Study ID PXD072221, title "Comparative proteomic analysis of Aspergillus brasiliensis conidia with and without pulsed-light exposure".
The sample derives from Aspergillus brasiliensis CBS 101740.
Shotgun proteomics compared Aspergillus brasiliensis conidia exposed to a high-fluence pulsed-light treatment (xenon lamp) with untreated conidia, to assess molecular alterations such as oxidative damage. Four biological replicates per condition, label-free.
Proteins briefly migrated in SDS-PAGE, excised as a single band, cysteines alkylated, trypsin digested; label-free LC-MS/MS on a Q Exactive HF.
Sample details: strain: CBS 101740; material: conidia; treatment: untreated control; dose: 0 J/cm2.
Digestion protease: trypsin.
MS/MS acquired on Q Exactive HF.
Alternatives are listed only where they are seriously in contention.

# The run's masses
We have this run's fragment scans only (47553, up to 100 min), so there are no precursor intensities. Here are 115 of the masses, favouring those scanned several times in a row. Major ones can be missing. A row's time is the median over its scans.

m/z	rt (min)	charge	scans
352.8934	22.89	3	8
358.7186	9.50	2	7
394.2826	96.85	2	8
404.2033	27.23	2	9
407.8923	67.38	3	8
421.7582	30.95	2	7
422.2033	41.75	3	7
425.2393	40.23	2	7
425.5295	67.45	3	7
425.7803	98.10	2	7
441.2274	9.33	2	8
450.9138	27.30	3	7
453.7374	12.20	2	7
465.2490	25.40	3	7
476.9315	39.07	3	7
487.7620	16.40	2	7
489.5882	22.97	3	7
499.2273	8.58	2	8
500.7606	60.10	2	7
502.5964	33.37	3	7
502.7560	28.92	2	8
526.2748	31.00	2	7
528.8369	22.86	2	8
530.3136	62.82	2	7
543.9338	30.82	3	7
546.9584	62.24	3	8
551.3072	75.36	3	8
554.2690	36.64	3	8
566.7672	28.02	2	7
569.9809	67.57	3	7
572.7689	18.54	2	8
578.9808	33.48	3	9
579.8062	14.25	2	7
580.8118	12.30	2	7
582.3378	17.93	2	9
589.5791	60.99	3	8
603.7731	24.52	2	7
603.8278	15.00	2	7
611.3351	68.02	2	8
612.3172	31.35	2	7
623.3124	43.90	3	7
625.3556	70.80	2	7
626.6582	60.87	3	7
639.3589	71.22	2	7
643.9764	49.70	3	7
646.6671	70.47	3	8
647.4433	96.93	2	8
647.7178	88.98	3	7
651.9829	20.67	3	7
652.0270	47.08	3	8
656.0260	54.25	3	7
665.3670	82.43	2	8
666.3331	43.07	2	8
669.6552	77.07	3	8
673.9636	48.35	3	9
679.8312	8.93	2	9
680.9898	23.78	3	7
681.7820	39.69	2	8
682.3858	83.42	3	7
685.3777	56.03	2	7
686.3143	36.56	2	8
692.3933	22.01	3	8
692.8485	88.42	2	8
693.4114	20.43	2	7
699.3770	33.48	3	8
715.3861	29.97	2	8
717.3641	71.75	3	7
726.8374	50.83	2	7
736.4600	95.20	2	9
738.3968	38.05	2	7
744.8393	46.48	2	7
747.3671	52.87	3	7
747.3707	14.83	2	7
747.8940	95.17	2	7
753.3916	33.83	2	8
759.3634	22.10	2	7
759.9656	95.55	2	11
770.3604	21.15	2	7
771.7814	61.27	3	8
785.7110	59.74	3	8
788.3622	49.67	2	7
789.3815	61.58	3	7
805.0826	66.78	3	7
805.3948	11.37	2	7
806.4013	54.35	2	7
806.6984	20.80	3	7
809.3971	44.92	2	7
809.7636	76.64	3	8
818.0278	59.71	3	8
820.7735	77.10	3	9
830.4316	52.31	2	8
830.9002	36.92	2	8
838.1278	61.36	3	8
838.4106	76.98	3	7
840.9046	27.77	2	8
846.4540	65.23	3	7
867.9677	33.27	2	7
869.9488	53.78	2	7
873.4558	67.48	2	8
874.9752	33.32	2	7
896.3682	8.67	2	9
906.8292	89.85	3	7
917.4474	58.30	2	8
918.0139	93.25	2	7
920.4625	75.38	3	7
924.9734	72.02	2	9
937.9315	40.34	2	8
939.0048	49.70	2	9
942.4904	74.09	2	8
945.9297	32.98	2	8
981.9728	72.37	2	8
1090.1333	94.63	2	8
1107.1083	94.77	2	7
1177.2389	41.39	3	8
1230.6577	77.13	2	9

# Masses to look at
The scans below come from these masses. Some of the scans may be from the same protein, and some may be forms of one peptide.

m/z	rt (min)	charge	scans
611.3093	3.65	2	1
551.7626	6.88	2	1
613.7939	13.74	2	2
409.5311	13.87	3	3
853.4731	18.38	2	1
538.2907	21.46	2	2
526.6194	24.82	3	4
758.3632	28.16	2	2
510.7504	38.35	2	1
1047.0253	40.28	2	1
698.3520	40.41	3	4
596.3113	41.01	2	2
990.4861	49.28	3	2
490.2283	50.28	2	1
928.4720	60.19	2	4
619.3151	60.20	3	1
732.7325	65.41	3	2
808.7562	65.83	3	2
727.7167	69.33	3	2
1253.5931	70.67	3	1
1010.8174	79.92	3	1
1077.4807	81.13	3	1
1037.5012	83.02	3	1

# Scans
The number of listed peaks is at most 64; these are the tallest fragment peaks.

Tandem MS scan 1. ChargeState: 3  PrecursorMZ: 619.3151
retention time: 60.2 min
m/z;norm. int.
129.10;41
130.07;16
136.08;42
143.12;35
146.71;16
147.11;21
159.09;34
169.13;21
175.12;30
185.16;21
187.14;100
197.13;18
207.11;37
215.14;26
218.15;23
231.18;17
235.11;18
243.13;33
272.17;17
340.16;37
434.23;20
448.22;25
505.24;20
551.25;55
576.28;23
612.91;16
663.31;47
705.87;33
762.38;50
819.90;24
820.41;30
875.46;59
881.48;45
Peak identities: y1 +K at 147.11 | y3 +WD at 448.22 | y4 +G at 505.24 | y5 +A at 576.28 | y6 +S at 663.31 | y7 +V at 762.38 | y8 +I at 875.46 | y13(2+) at 705.87 | b2 +FS at 235.11 | y1-H2O at 129.10 | a2 at 207.11 | int. NPQ at 340.16 | int. PNPQN at 551.25 | Imm-W at 159.09
Proposed peptides:
1. FSPNPQNPVIVSAGWDK: secure, 99%

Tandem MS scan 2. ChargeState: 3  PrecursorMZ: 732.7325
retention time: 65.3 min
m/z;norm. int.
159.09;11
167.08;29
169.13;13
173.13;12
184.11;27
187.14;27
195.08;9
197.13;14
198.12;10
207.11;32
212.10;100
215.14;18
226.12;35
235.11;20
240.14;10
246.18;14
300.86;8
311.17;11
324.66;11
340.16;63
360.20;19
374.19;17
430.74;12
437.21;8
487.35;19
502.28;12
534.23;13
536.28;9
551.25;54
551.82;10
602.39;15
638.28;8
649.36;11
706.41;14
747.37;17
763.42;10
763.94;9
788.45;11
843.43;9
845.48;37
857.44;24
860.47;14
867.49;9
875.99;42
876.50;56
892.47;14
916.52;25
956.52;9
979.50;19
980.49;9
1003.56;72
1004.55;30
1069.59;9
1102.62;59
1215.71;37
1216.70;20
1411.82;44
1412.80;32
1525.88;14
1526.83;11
Against scan 1, this peptide measures about 340.25 Da heavier. Recurring here: scan 1's b2. Moved by the same mass: that scan's y1 to 487.35 (y4 here), y4 to 845.48 (y7 here), y5 to 916.52 (y8 here), y6 to 1003.56 (y9 here), y7 to 1102.62 (y10 here).
Peak identities: y2 +VK at 246.18 | y4 +KL at 487.35 | y5 +D at 602.39 | y7 +GW at 845.48 | y8 +A at 916.52 | y9 +S at 1003.56 | y9(2+) at 502.28 | y10 +V at 1102.62 | y10(2+) at 551.82 | y11 +I at 1215.71 | y13 +PV at 1411.82 | y13(2+) at 706.41 | y14 +N at 1525.88 | y16(2+) +PQ at 875.99 | b2 +FS at 235.11 | y16-NH3(2+) at 867.49 | a2 at 207.11 | int. NPV at 311.17 | int. NPQ at 340.16 | int. PNPQ at 437.21 | int. PQNPV at 536.28 | int. PNPQN at 551.25 | int. PQNPVI at 649.36 | Imm-W at 159.09 | y16(2+) iso1 at 876.50
Proposed peptides:
1. FSPNPQNPVIVSAGWDKLVK: secure, 99%

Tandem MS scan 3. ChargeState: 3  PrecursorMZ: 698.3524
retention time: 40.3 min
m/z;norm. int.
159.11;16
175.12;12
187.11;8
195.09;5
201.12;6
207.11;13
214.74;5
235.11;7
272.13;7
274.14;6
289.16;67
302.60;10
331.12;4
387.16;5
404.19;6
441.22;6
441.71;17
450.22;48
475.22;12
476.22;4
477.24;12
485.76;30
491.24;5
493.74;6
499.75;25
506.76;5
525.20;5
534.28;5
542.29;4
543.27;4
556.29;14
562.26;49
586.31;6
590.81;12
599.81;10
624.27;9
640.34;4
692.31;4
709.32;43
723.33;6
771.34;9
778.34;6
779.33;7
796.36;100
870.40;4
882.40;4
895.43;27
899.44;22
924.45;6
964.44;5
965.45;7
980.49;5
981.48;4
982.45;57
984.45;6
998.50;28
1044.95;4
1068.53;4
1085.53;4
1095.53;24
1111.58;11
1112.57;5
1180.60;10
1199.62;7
Peak identities: y1 +R at 175.12 | y2 +N at 289.16 | y3 +D at 404.19 | y4 +A at 475.22 | y5 +S at 562.26 | y6 +F at 709.32 | y7 +S at 796.36 | y8 +V at 895.43 | y9 +S at 982.45 | y10 +L at 1095.53 | b8 at 899.44 | b8(2+) at 450.22 | b9 +V at 998.50 | b9(2+) at 499.75 | b10 +L at 1111.58 | b10(2+) at 556.29 | b11(2+) +S at 599.81 | y2-NH3 at 272.13 | y3-NH3 at 387.16 | y7-H2O at 778.34 | y7-NH3 at 779.33 | y9-H2O at 964.44 | b8-NH3 at 882.40 | b8-H2O(2+) at 441.22 | b8-NH3(2+) at 441.71 | b9-H2O at 980.49 | b9-NH3 at 981.48 | b9-NH3(2+) at 491.24 | b11-H2O at 1180.60 | b11-H2O(2+) at 590.81 | b12-H2O(2+) at 640.34 | int. SV-CO at 159.11 | int. SV at 187.11 | int. GH at 195.09 | int. LS at 201.12 | int. SF-CO at 207.11 | int. SF at 235.11 | int. SVS at 274.14 | int. TND at 331.12
Proposed peptides:
1. KFVGHTNDVLSVSFSADNR: secure, 99%

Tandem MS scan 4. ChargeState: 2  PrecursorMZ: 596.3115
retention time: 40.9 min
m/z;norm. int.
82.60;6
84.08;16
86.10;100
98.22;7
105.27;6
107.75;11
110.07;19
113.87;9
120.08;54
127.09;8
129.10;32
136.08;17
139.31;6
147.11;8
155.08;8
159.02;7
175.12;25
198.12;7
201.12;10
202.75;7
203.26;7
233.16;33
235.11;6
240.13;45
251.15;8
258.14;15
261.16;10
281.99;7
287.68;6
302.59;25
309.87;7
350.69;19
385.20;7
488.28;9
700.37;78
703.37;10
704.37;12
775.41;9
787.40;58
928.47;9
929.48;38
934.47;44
Peak identities: y1 +R at 175.12 | y6 at 700.37 | y6(2+) at 350.69 | y7 +S at 787.40 | y8 +F at 934.47 | b3 +GSL at 258.14 | y7-H2O(2+) at 385.20 | b3-H2O at 240.13 | int. SL at 201.12 | int. FS at 235.11 | Imm-L/I at 86.10 | Imm-F at 120.08
Proposed peptides:
1. GSLFSPNSNLR: probable, 90%

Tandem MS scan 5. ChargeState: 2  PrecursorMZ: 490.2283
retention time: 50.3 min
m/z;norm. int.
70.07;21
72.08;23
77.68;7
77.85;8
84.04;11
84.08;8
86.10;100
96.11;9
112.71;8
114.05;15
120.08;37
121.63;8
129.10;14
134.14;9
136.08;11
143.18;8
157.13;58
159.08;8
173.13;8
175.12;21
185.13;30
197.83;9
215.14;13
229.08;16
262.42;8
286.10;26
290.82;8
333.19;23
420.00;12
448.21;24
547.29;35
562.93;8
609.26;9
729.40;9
Peak identities: y1 +R at 175.12 | y3 +AS at 333.19 | y4 +D at 448.21 | y5 +V at 547.29 | b1 +[Acetyl]-A at 114.05 | b2 +D at 229.08 | b3 +G at 286.10 | Imm-V at 72.08 | Imm-F at 120.08
Proposed peptides:
1. [Acetyl]-ADGFVDASR: secure, 99%

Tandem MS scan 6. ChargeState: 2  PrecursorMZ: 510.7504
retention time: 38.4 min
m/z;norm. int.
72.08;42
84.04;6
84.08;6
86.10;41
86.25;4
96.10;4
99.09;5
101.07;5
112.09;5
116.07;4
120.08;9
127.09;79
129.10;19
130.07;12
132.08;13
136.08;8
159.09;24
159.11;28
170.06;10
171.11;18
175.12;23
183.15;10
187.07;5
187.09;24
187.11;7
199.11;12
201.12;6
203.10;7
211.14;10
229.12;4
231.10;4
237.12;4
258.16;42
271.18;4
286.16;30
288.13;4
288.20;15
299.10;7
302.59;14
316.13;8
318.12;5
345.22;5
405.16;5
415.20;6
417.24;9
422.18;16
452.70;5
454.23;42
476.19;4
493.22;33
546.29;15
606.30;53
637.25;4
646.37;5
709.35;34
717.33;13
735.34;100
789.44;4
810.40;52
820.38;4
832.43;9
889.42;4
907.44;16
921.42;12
Peak identities: y1 +R at 175.12 | y3 +SC[Carbamidomethyl] at 422.18 | y4 +A at 493.22 | y5 +L at 606.30 | y6 +E at 735.34 | y7 +W at 921.42 | b2 +VW at 286.16 | b3 +E at 415.20 | y2-NH3 at 318.12 | y3-NH3 at 405.16 | y4-NH3 at 476.19 | y6-H2O at 717.33 | y7-NH3(2+) at 452.70 | a2 at 258.16 | int. WE-CO at 288.13 | int. WE at 316.13 | Imm-V at 72.08 | Imm-E-H2O at 84.04 | Imm-L/I at 86.10 | Imm-R-NH3 at 112.09 | Imm-W at 159.09
Proposed peptides:
1. VWELASC[Carbamidomethyl]R: secure, 99%

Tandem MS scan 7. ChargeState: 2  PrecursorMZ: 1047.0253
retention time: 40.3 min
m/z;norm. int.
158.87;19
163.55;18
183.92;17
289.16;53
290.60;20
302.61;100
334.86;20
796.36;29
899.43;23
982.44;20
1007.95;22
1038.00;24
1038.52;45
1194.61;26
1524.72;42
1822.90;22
Same neutral mass as scan 3, in a different charge state and at about the same time. Recurring here: scan 3's b8, y2 and y7.
Peak identities: y2 +NR at 289.16 | y7 at 796.36 | y11 at 1194.61 | y14 +TND at 1524.72 | b8 at 899.43
Proposed peptides:
1. KFVGHTNDVLSVSFSADNR: uncertain, 60%
2. none of these: uncertain, 40%

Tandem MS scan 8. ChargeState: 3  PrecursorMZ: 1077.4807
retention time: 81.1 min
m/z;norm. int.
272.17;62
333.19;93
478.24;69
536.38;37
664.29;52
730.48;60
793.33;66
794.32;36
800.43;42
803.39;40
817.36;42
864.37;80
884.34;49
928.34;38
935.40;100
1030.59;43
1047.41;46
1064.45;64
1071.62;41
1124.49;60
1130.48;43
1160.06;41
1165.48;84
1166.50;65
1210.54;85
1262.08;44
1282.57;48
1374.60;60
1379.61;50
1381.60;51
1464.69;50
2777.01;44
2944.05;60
Peak identities: y3 +GTR at 333.19 | y6 +TDD at 664.29 | y7 +E at 793.33 | y8 +A at 864.37 | y9 +A at 935.40 | y10 +E at 1064.45 | y11 +T at 1165.48 | y13 +TL at 1379.61 | b7 at 803.39 | y10-NH3 at 1047.41
Proposed peptides:
1. LGLDEQFPGVEEADGEYTLTEAAETDDGTR at M+2: probable, 85%
2. none of these: outside chance, 15%

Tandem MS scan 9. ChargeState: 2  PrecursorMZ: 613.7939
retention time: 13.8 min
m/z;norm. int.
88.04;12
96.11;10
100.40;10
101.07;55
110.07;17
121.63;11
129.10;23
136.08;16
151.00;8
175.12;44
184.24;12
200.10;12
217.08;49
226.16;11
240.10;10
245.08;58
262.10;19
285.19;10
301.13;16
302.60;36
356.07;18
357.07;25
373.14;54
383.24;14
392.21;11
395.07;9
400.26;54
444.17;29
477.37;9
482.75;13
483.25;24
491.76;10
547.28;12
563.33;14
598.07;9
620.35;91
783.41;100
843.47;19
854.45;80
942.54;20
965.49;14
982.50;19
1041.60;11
Peak identities: y1 +R at 175.12 | y3 +PK at 400.26 | y4 +Y at 563.33 | y5 +G at 620.35 | y6 +Y at 783.41 | y6(2+) at 392.21 | y7 +A at 854.45 | y8 +Q at 982.50 | y8(2+) at 491.76 | b2 +DE at 245.08 | b3 +Q at 373.14 | b4 +A at 444.17 | y3-NH3 at 383.24 | y8-NH3 at 965.49 | y8-NH3(2+) at 483.25 | y9-H2O(2+) at 547.28 | a1 at 88.04 | a2 at 217.08 | int. QA at 200.10 | int. PK at 226.16 | Imm-Q at 101.07 | Imm-Y at 136.08
Proposed peptides:
1. DEQAYGYPKR: secure, 99%
Probably mixed in: GKVVVVTGASGPR (2+, m/z 613.86): b3 at 285.19 | y9 at 843.47 | y10 at 942.54 | y11 at 1041.60

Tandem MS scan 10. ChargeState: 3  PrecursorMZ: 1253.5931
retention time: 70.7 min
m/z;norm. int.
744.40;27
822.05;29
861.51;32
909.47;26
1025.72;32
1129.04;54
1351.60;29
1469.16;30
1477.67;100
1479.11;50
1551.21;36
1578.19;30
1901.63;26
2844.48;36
Peak identities: y7 at 861.51 | y20(2+) at 1129.04 | y27(2+) at 1477.67 | y28(2+) +F at 1551.21 | y27-NH3(2+) at 1469.16
Proposed peptides:
1. LGLDEQFPGVEEADGEYTLTEAAETDDGTRRPFK at M+2: uncertain, 60%
2. none of these: uncertain, 40%

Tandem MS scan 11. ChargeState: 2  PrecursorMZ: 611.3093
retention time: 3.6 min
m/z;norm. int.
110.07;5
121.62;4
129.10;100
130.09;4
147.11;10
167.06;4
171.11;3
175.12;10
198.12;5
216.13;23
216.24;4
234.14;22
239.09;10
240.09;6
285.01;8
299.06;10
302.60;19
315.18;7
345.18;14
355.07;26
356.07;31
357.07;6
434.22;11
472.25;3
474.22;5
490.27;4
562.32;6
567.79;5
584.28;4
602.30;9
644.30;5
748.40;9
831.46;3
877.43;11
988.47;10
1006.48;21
Peak identities: y1 +K at 147.11 | y2 +S at 234.14 | y4 +AE at 434.22 | y5 +K at 562.32 | y6 +W at 748.40 | y8 +EE at 1006.48 | y9(2+) +K at 567.79 | b2 +SK at 216.13 | b3 +E at 345.18 | b4 +E at 474.22 | b8 at 988.47 | y1-H2O at 129.10 | y1-NH3 at 130.09 | b2-H2O at 198.12 | precursor-H2O(2+) at 602.30
Proposed peptides:
1. SKEEWKAESK: secure, 99%

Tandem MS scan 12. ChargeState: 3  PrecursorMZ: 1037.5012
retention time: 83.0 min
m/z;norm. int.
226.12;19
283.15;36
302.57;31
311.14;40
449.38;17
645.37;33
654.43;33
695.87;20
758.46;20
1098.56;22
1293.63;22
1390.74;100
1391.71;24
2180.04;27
Peak identities: y5 at 645.37 | y6 +L at 758.46 | y12 at 1390.74 | y12(2+) at 695.87 | b2 +YF at 311.14 | a2 at 283.15
Proposed peptides:
1. YFIEEFEGLDYNTVPSDSFVLPSWKK: uncertain, 60%
2. none of these: uncertain, 40%

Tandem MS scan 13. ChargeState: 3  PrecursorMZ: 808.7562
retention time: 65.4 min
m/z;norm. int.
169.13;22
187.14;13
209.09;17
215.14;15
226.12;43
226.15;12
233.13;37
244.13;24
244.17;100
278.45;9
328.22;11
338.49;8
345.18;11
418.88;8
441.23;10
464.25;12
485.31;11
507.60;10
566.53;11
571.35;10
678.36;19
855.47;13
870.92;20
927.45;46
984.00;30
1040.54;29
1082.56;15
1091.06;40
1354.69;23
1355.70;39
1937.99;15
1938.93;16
Peak identities: y2 +PK at 244.17 | y4 +GY at 464.25 | y14(2+) at 870.92 | y15(2+) +I at 927.45 | y16(2+) +I at 984.00 | y17(2+) +L at 1040.54 | b2 +DK at 244.13 | b3 +T at 345.18 | b5 +LI at 571.35 | b18(2+) at 1091.06 | y2-H2O at 226.15 | b2-H2O at 226.12 | b4-NH3 at 441.23 | b18-NH3(2+) at 1082.56 | int. TL-CO at 187.14 | int. TL at 215.14 | int. TLI at 328.22
Proposed peptides:
1. DKTLIIWNLTRDEQAYGYPK: probable, 90%

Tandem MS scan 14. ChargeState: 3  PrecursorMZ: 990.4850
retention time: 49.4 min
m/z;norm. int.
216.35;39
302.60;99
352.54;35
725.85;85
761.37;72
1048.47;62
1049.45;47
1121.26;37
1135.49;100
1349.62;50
Peak identities: y11 at 1048.47 | y12 +S at 1135.49 | y14 +TI at 1349.62 | b13(2+) at 725.85 | b14(2+) +A at 761.37
Proposed peptides:
1. LQTDHIGHTGYINAVTISPDGSLC[Carbamidomethyl]ASGGK: uncertain, 60%
2. none of these: uncertain, 40%

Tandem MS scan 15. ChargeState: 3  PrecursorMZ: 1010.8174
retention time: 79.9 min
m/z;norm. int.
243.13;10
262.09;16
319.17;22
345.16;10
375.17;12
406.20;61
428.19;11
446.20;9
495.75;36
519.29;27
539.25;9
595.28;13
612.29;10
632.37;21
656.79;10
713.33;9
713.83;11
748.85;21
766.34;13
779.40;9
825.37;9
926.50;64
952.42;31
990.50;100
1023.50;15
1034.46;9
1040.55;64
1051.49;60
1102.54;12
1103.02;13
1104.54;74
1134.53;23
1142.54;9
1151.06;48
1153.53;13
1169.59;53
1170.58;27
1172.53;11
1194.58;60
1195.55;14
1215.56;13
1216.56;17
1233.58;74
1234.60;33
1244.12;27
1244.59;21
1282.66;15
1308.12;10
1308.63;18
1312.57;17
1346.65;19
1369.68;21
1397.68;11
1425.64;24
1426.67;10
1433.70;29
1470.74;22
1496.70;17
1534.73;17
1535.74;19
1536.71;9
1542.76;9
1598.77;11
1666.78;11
Peak identities: y3 +GSR at 319.17 | y4 +S at 406.20 | y5 +L at 519.29 | y6 +L at 632.37 | y7 +M[Oxidation] at 779.40 | y9 +PN at 990.50 | y9(2+) at 495.75 | y10 +N at 1104.54 | y11 +E at 1233.58 | y12 +L at 1346.65 | y13 +S at 1433.70 | y14 +T at 1534.73 | b6 at 595.28 | b8 +NG at 766.34 | b9 +W at 952.42 | b10 +V at 1051.49 | b12 +TC[Carbamidomethyl] at 1312.57 | b12(2+) at 656.79 | b13 +L at 1425.64 | b13(2+) at 713.33 | b14 +A at 1496.70 | b14(2+) at 748.85 | y9-CH4SO at 926.50 | y10-CH4SO at 1040.55 | y11-CH4SO at 1169.59 | y11-H2O at 1215.56 | y11-NH3 at 1216.56 | y12-CH4SO at 1282.66 | y14-CH4SO at 1470.74 | b10-NH3 at 1034.46 | b11-H2O at 1134.53 | b16-H2O at 1666.78 | a10 at 1023.50 | int. LE at 243.13 | int. TC[Carbamidomethyl] at 262.09 | int. C[Carbamidomethyl]LA at 345.16 | int. TC[Carbamidomethyl]L at 375.17 | int. TC[Carbamidomethyl]LA at 446.20 | b13(2+) iso1 at 713.83 | y14 iso1 at 1535.74
Proposed peptides:
1. GTLEGHNGWVTC[Carbamidomethyl]LATSLENPNM[Oxidation]LLSGSR: secure, 99%

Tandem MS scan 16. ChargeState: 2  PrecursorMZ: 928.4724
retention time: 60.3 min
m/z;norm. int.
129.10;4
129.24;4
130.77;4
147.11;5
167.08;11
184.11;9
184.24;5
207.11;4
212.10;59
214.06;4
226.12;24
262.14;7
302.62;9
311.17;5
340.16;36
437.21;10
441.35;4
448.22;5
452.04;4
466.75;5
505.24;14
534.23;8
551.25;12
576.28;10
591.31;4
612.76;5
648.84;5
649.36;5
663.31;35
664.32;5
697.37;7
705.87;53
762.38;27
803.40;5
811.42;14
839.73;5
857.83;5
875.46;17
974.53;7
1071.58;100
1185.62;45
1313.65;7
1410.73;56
The same neutral mass as scan 1, in a different charge state and at about the same time. Shared peaks include that scan's y1, y3, y4, y5, y6, y7, y8 and y13(2+).
Peak identities: y1 +K at 147.11 | y2 +D at 262.14 | y3 +W at 448.22 | y4 +G at 505.24 | y5 +A at 576.28 | y6 +S at 663.31 | y7 +V at 762.38 | y8 +I at 875.46 | y9 +V at 974.53 | y10 +P at 1071.58 | y11 +N at 1185.62 | y13 +PQ at 1410.73 | y13(2+) at 705.87 | y15(2+) +PN at 811.42 | y1-H2O at 129.10 | y12-NH3(2+) at 648.84 | y13-NH3(2+) at 697.37 | a2 at 207.11 | int. PN-CO at 184.11 | int. PN at 212.10 | int. PQ at 226.12 | int. NPV at 311.17 | int. NPQ at 340.16 | int. PNPQ at 437.21 | int. PNPQN at 551.25
Proposed peptides:
1. FSPNPQNPVIVSAGWDK: secure, 99%

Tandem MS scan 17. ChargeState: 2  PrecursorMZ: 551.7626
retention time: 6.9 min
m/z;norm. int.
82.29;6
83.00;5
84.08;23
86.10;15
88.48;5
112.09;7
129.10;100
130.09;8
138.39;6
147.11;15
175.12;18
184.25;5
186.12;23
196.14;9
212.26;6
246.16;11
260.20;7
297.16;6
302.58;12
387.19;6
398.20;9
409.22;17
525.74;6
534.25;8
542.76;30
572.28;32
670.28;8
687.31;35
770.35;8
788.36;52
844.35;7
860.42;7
Peak identities: y1 +R at 175.12 | y2 +A at 246.16 | y3 +Y at 409.22 | y4 +Y at 572.28 | y5 +D at 687.31 | y6 +T at 788.36 | y5-NH3 at 670.28 | y6-H2O at 770.35 | b3-H2O at 297.16 | b4-H2O at 398.20 | precursor-H2O(2+) at 542.76 | int. GK at 186.12 | Imm-K-NH3 at 84.08 | Imm-R-NH3 at 112.09
Proposed peptides:
1. EGKTDYYAR: secure, 99%

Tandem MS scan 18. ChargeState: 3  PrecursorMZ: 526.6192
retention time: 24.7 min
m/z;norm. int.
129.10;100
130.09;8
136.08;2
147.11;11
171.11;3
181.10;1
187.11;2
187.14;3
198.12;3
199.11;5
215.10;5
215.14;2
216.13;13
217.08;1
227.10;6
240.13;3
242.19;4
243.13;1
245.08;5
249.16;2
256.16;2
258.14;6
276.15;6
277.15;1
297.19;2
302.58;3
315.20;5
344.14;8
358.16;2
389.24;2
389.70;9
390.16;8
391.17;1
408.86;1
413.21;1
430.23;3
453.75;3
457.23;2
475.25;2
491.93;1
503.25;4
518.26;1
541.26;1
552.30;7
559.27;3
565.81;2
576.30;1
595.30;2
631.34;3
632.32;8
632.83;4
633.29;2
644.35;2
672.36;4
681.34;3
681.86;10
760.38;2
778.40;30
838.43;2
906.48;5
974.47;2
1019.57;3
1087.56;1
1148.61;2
Peak identities: y1 +K at 147.11 | y2 +E at 276.15 | y3 +I at 389.24 | y4 +Y at 552.30 | y5 +E at 681.34 | y6 +P at 778.40 | y6(2+) at 389.70 | y7 +K at 906.48 | y7(2+) at 453.75 | y8 +L at 1019.57 | y9 +E at 1148.61 | y10(2+) +D at 632.32 | y11(2+) +V at 681.86 | b2 +SK at 216.13 | b3 +V at 315.20 | b4 +D at 430.23 | b5 +E at 559.27 | b6 +L at 672.36 | b10(2+) at 595.30 | y1-H2O at 129.10 | y1-NH3 at 130.09 | y2-H2O at 258.14 | y6-H2O at 760.38 | y9-H2O(2+) at 565.81 | b2-H2O at 198.12 | b2-NH3 at 199.11 | b3-H2O at 297.19 | b5-H2O at 541.26 | int. VD-CO at 187.11 | int. VD at 215.10 | int. EL-CO at 215.14 | int. DE-CO at 217.08 | int. PE at 227.10 | int. LK at 242.19 | int. EL at 243.13 | int. DE at 245.08 | int. YI-CO at 249.16 | int. YI at 277.15 | int. VDE at 344.14 | int. DEL at 358.16 | int. VDEL at 457.23 | int. PEYI at 503.25 | int. KPEY at 518.26 | Imm-Y at 136.08
Proposed peptides:
1. SKVDELKPEYIEK: secure, 99%

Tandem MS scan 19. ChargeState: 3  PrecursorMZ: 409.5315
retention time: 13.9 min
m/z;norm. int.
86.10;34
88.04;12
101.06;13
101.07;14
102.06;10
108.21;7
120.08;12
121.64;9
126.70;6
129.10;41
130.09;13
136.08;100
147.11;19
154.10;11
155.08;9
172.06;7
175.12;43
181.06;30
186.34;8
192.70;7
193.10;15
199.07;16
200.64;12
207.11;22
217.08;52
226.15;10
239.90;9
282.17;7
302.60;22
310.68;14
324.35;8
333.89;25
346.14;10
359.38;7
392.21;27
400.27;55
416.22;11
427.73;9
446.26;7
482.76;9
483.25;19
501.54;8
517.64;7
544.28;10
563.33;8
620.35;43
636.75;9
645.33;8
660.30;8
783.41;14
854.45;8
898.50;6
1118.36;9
The same neutral mass as scan 9, in a different charge state and at about the same time. Shared peaks include scan 9's y1, y3, y4, y5, y6, y6(2+) and y7.
Peak identities: y1 +R at 175.12 | y3 +PK at 400.27 | y3(2+) at 200.64 | y4 +Y at 563.33 | y4(2+) at 282.17 | y5 +G at 620.35 | y5(2+) at 310.68 | y6 +Y at 783.41 | y6(2+) at 392.21 | y7 +A at 854.45 | y7(2+) at 427.73 | y8-NH3(2+) at 483.25 | a1 at 88.04 | a2 at 217.08 | int. PK at 226.15 | Imm-Q at 101.07 | Imm-E at 102.06 | Imm-Y at 136.08
Proposed peptides:
1. DEQAYGYPKR: secure, 99%

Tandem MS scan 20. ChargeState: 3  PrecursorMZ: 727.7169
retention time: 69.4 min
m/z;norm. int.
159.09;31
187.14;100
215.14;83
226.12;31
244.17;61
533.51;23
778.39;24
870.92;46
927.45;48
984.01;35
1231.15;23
Compared with scan 13, the neutral mass is about 243.12 Da lighter. Recurring here: scan 13's y2, y14(2+) and y16(2+).
Peak identities: y2 +PK at 244.17 | y14(2+) at 870.92 | y16(2+) +II at 984.01 | b2 +TL at 215.14 | a2 at 187.14 | Imm-W at 159.09
Proposed peptides:
1. TLIIWNLTRDEQAYGYPK: uncertain, 60%
2. none of these: uncertain, 40%

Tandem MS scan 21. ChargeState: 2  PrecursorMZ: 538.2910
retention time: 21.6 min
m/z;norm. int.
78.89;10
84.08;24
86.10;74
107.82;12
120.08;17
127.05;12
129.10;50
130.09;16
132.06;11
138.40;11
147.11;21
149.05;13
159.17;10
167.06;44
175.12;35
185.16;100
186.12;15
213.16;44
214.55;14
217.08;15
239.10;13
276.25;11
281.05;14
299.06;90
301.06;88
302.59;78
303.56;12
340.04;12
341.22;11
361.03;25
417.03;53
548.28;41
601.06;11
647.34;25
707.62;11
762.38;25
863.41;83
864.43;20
Peak identities: y1 +R at 175.12 | y5 at 548.28 | y6 +V at 647.34 | y7 +D at 762.38 | y8 +T at 863.41 | b2 +LV at 213.16 | a2 at 185.16 | Imm-L/I at 86.10
Proposed peptides:
1. LVTDVTNASR: secure, 99%

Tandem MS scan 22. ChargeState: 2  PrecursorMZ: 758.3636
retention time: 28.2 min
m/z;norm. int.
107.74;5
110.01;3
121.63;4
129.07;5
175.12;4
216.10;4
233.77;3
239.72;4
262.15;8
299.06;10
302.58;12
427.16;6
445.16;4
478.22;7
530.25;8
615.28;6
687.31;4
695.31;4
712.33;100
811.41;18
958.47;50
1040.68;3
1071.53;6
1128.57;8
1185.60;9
Peak identities: y1 +R at 175.12 | y2 +S at 262.15 | y4 +SE at 478.22 | y5 +H at 615.28 | y6 +P at 712.33 | y7 +V at 811.41 | y8 +F at 958.47 | y10 +GI at 1128.57 | y11 +G at 1185.60 | b2 +GA at 129.07 | b3 +S at 216.10 | b6 +DGG at 445.16 | y6-NH3 at 695.31 | b6-H2O at 427.16 | b8-H2O at 687.31
Proposed peptides:
1. GASDGGIFVPHSESR: secure, 99%

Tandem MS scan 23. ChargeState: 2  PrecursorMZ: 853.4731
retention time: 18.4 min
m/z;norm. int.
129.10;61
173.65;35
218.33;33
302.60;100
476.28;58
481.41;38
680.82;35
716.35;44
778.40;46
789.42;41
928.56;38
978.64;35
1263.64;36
Peak identities: y6 at 778.40 | y10 at 1263.64 | y13(2+) +SKV at 789.42 | b8 at 928.56 | y1-H2O at 129.10
Proposed peptides:
1. KSKVDELKPEYIEK: uncertain, 60%
2. none of these: uncertain, 40%

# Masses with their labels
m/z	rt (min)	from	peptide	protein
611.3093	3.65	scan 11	SKEEWKAESK	Large ribosomal subunit protein uL18 C-terminal eukaryotes domain-containing protein (A0A1L9UQ42)
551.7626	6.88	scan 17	EGKTDYYAR	Large ribosomal subunit protein uL18 C-terminal eukaryotes domain-containing protein (A0A1L9UQ42)
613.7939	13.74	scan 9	DEQAYGYPKR	Uncharacterized protein (A0A1L9USF9)
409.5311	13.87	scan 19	DEQAYGYPKR	Uncharacterized protein (A0A1L9USF9)
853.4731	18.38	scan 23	KSKVDELKPEYIEK (uncertain)	Uncharacterized protein (A0A1L9USF9), if the peptide is right
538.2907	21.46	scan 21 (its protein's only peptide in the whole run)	LVTDVTNASR	glycerol kinase (A0A1L9UHI2) (rests on one peptide)
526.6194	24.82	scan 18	SKVDELKPEYIEK	Uncharacterized protein (A0A1L9USF9)
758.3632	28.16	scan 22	GASDGGIFVPHSESR	Large ribosomal subunit protein uL18 C-terminal eukaryotes domain-containing protein (A0A1L9UQ42)
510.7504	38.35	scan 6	VWELASC[Carbamidomethyl]R	Uncharacterized protein (A0A1L9USF9)
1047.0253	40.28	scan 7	KFVGHTNDVLSVSFSADNR (uncertain)	Uncharacterized protein (A0A1L9USF9), if the peptide is right
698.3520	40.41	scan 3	KFVGHTNDVLSVSFSADNR	Uncharacterized protein (A0A1L9USF9)
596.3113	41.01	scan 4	GSLFSPNSNLR	Major facilitator superfamily (MFS) profile domain-containing protein (A0A1L9UED9)
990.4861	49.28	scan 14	LQTDHIGHTGYINAVTISPDGSLC[Carbamidomethyl]ASGGK (uncertain)	Uncharacterized protein (A0A1L9USF9), if the peptide is right
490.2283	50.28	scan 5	[Acetyl]-ADGFVDASR	Major facilitator superfamily (MFS) profile domain-containing protein (A0A1L9UED9)
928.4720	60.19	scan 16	FSPNPQNPVIVSAGWDK	Uncharacterized protein (A0A1L9USF9)
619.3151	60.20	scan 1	FSPNPQNPVIVSAGWDK	Uncharacterized protein (A0A1L9USF9)
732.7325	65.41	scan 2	FSPNPQNPVIVSAGWDKLVK	Uncharacterized protein (A0A1L9USF9)
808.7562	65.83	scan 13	DKTLIIWNLTRDEQAYGYPK	Uncharacterized protein (A0A1L9USF9)
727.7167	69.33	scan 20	TLIIWNLTRDEQAYGYPK (uncertain)	Uncharacterized protein (A0A1L9USF9), if the peptide is right
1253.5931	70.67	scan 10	LGLDEQFPGVEEADGEYTLTEAAETDDGTRRPFK at M+2 (uncertain)	Large ribosomal subunit protein uL18 C-terminal eukaryotes domain-containing protein (A0A1L9UQ42), if the peptide is right
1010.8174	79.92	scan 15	GTLEGHNGWVTC[Carbamidomethyl]LATSLENPNM[Oxidation]LLSGSR	Uncharacterized protein (A0A1L9USF9)
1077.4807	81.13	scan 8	LGLDEQFPGVEEADGEYTLTEAAETDDGTR at M+2	Large ribosomal subunit protein uL18 C-terminal eukaryotes domain-containing protein (A0A1L9UQ42)
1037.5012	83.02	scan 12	YFIEEFEGLDYNTVPSDSFVLPSWKK (uncertain)	Major facilitator superfamily (MFS) profile domain-containing protein (A0A1L9UED9), if the peptide is right

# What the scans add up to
- Scans 1, 2, 3, 6, 9, 13, 15, 16, 18 and 19: 8 peptides of Uncharacterized protein (ASPBRDRAFT_39823, A0A1L9USF9). These scans cover residues 9-57, 100-118, 156-183 and 265-277 of its 316 residues. Scans 7, 14, 20 and 23 may belong here too.
- Scans 4 and 5: 2 peptides of Major facilitator superfamily (MFS) profile domain-containing protein (ASPBRDRAFT_56768, A0A1L9UED9). These scans cover residues 2-10 and 279-289 of its 534 residues. Scan 12 may belong here too.
- Scans 8, 11, 17 and 22: 4 peptides of Large ribosomal subunit protein uL18 C-terminal eukaryotes domain-containing protein (ASPBRDRAFT_205847, A0A1L9UQ42). These scans cover residues 29-37, 117-146, 172-186 and 270-279 of its 304 residues. Scan 10 may belong here too.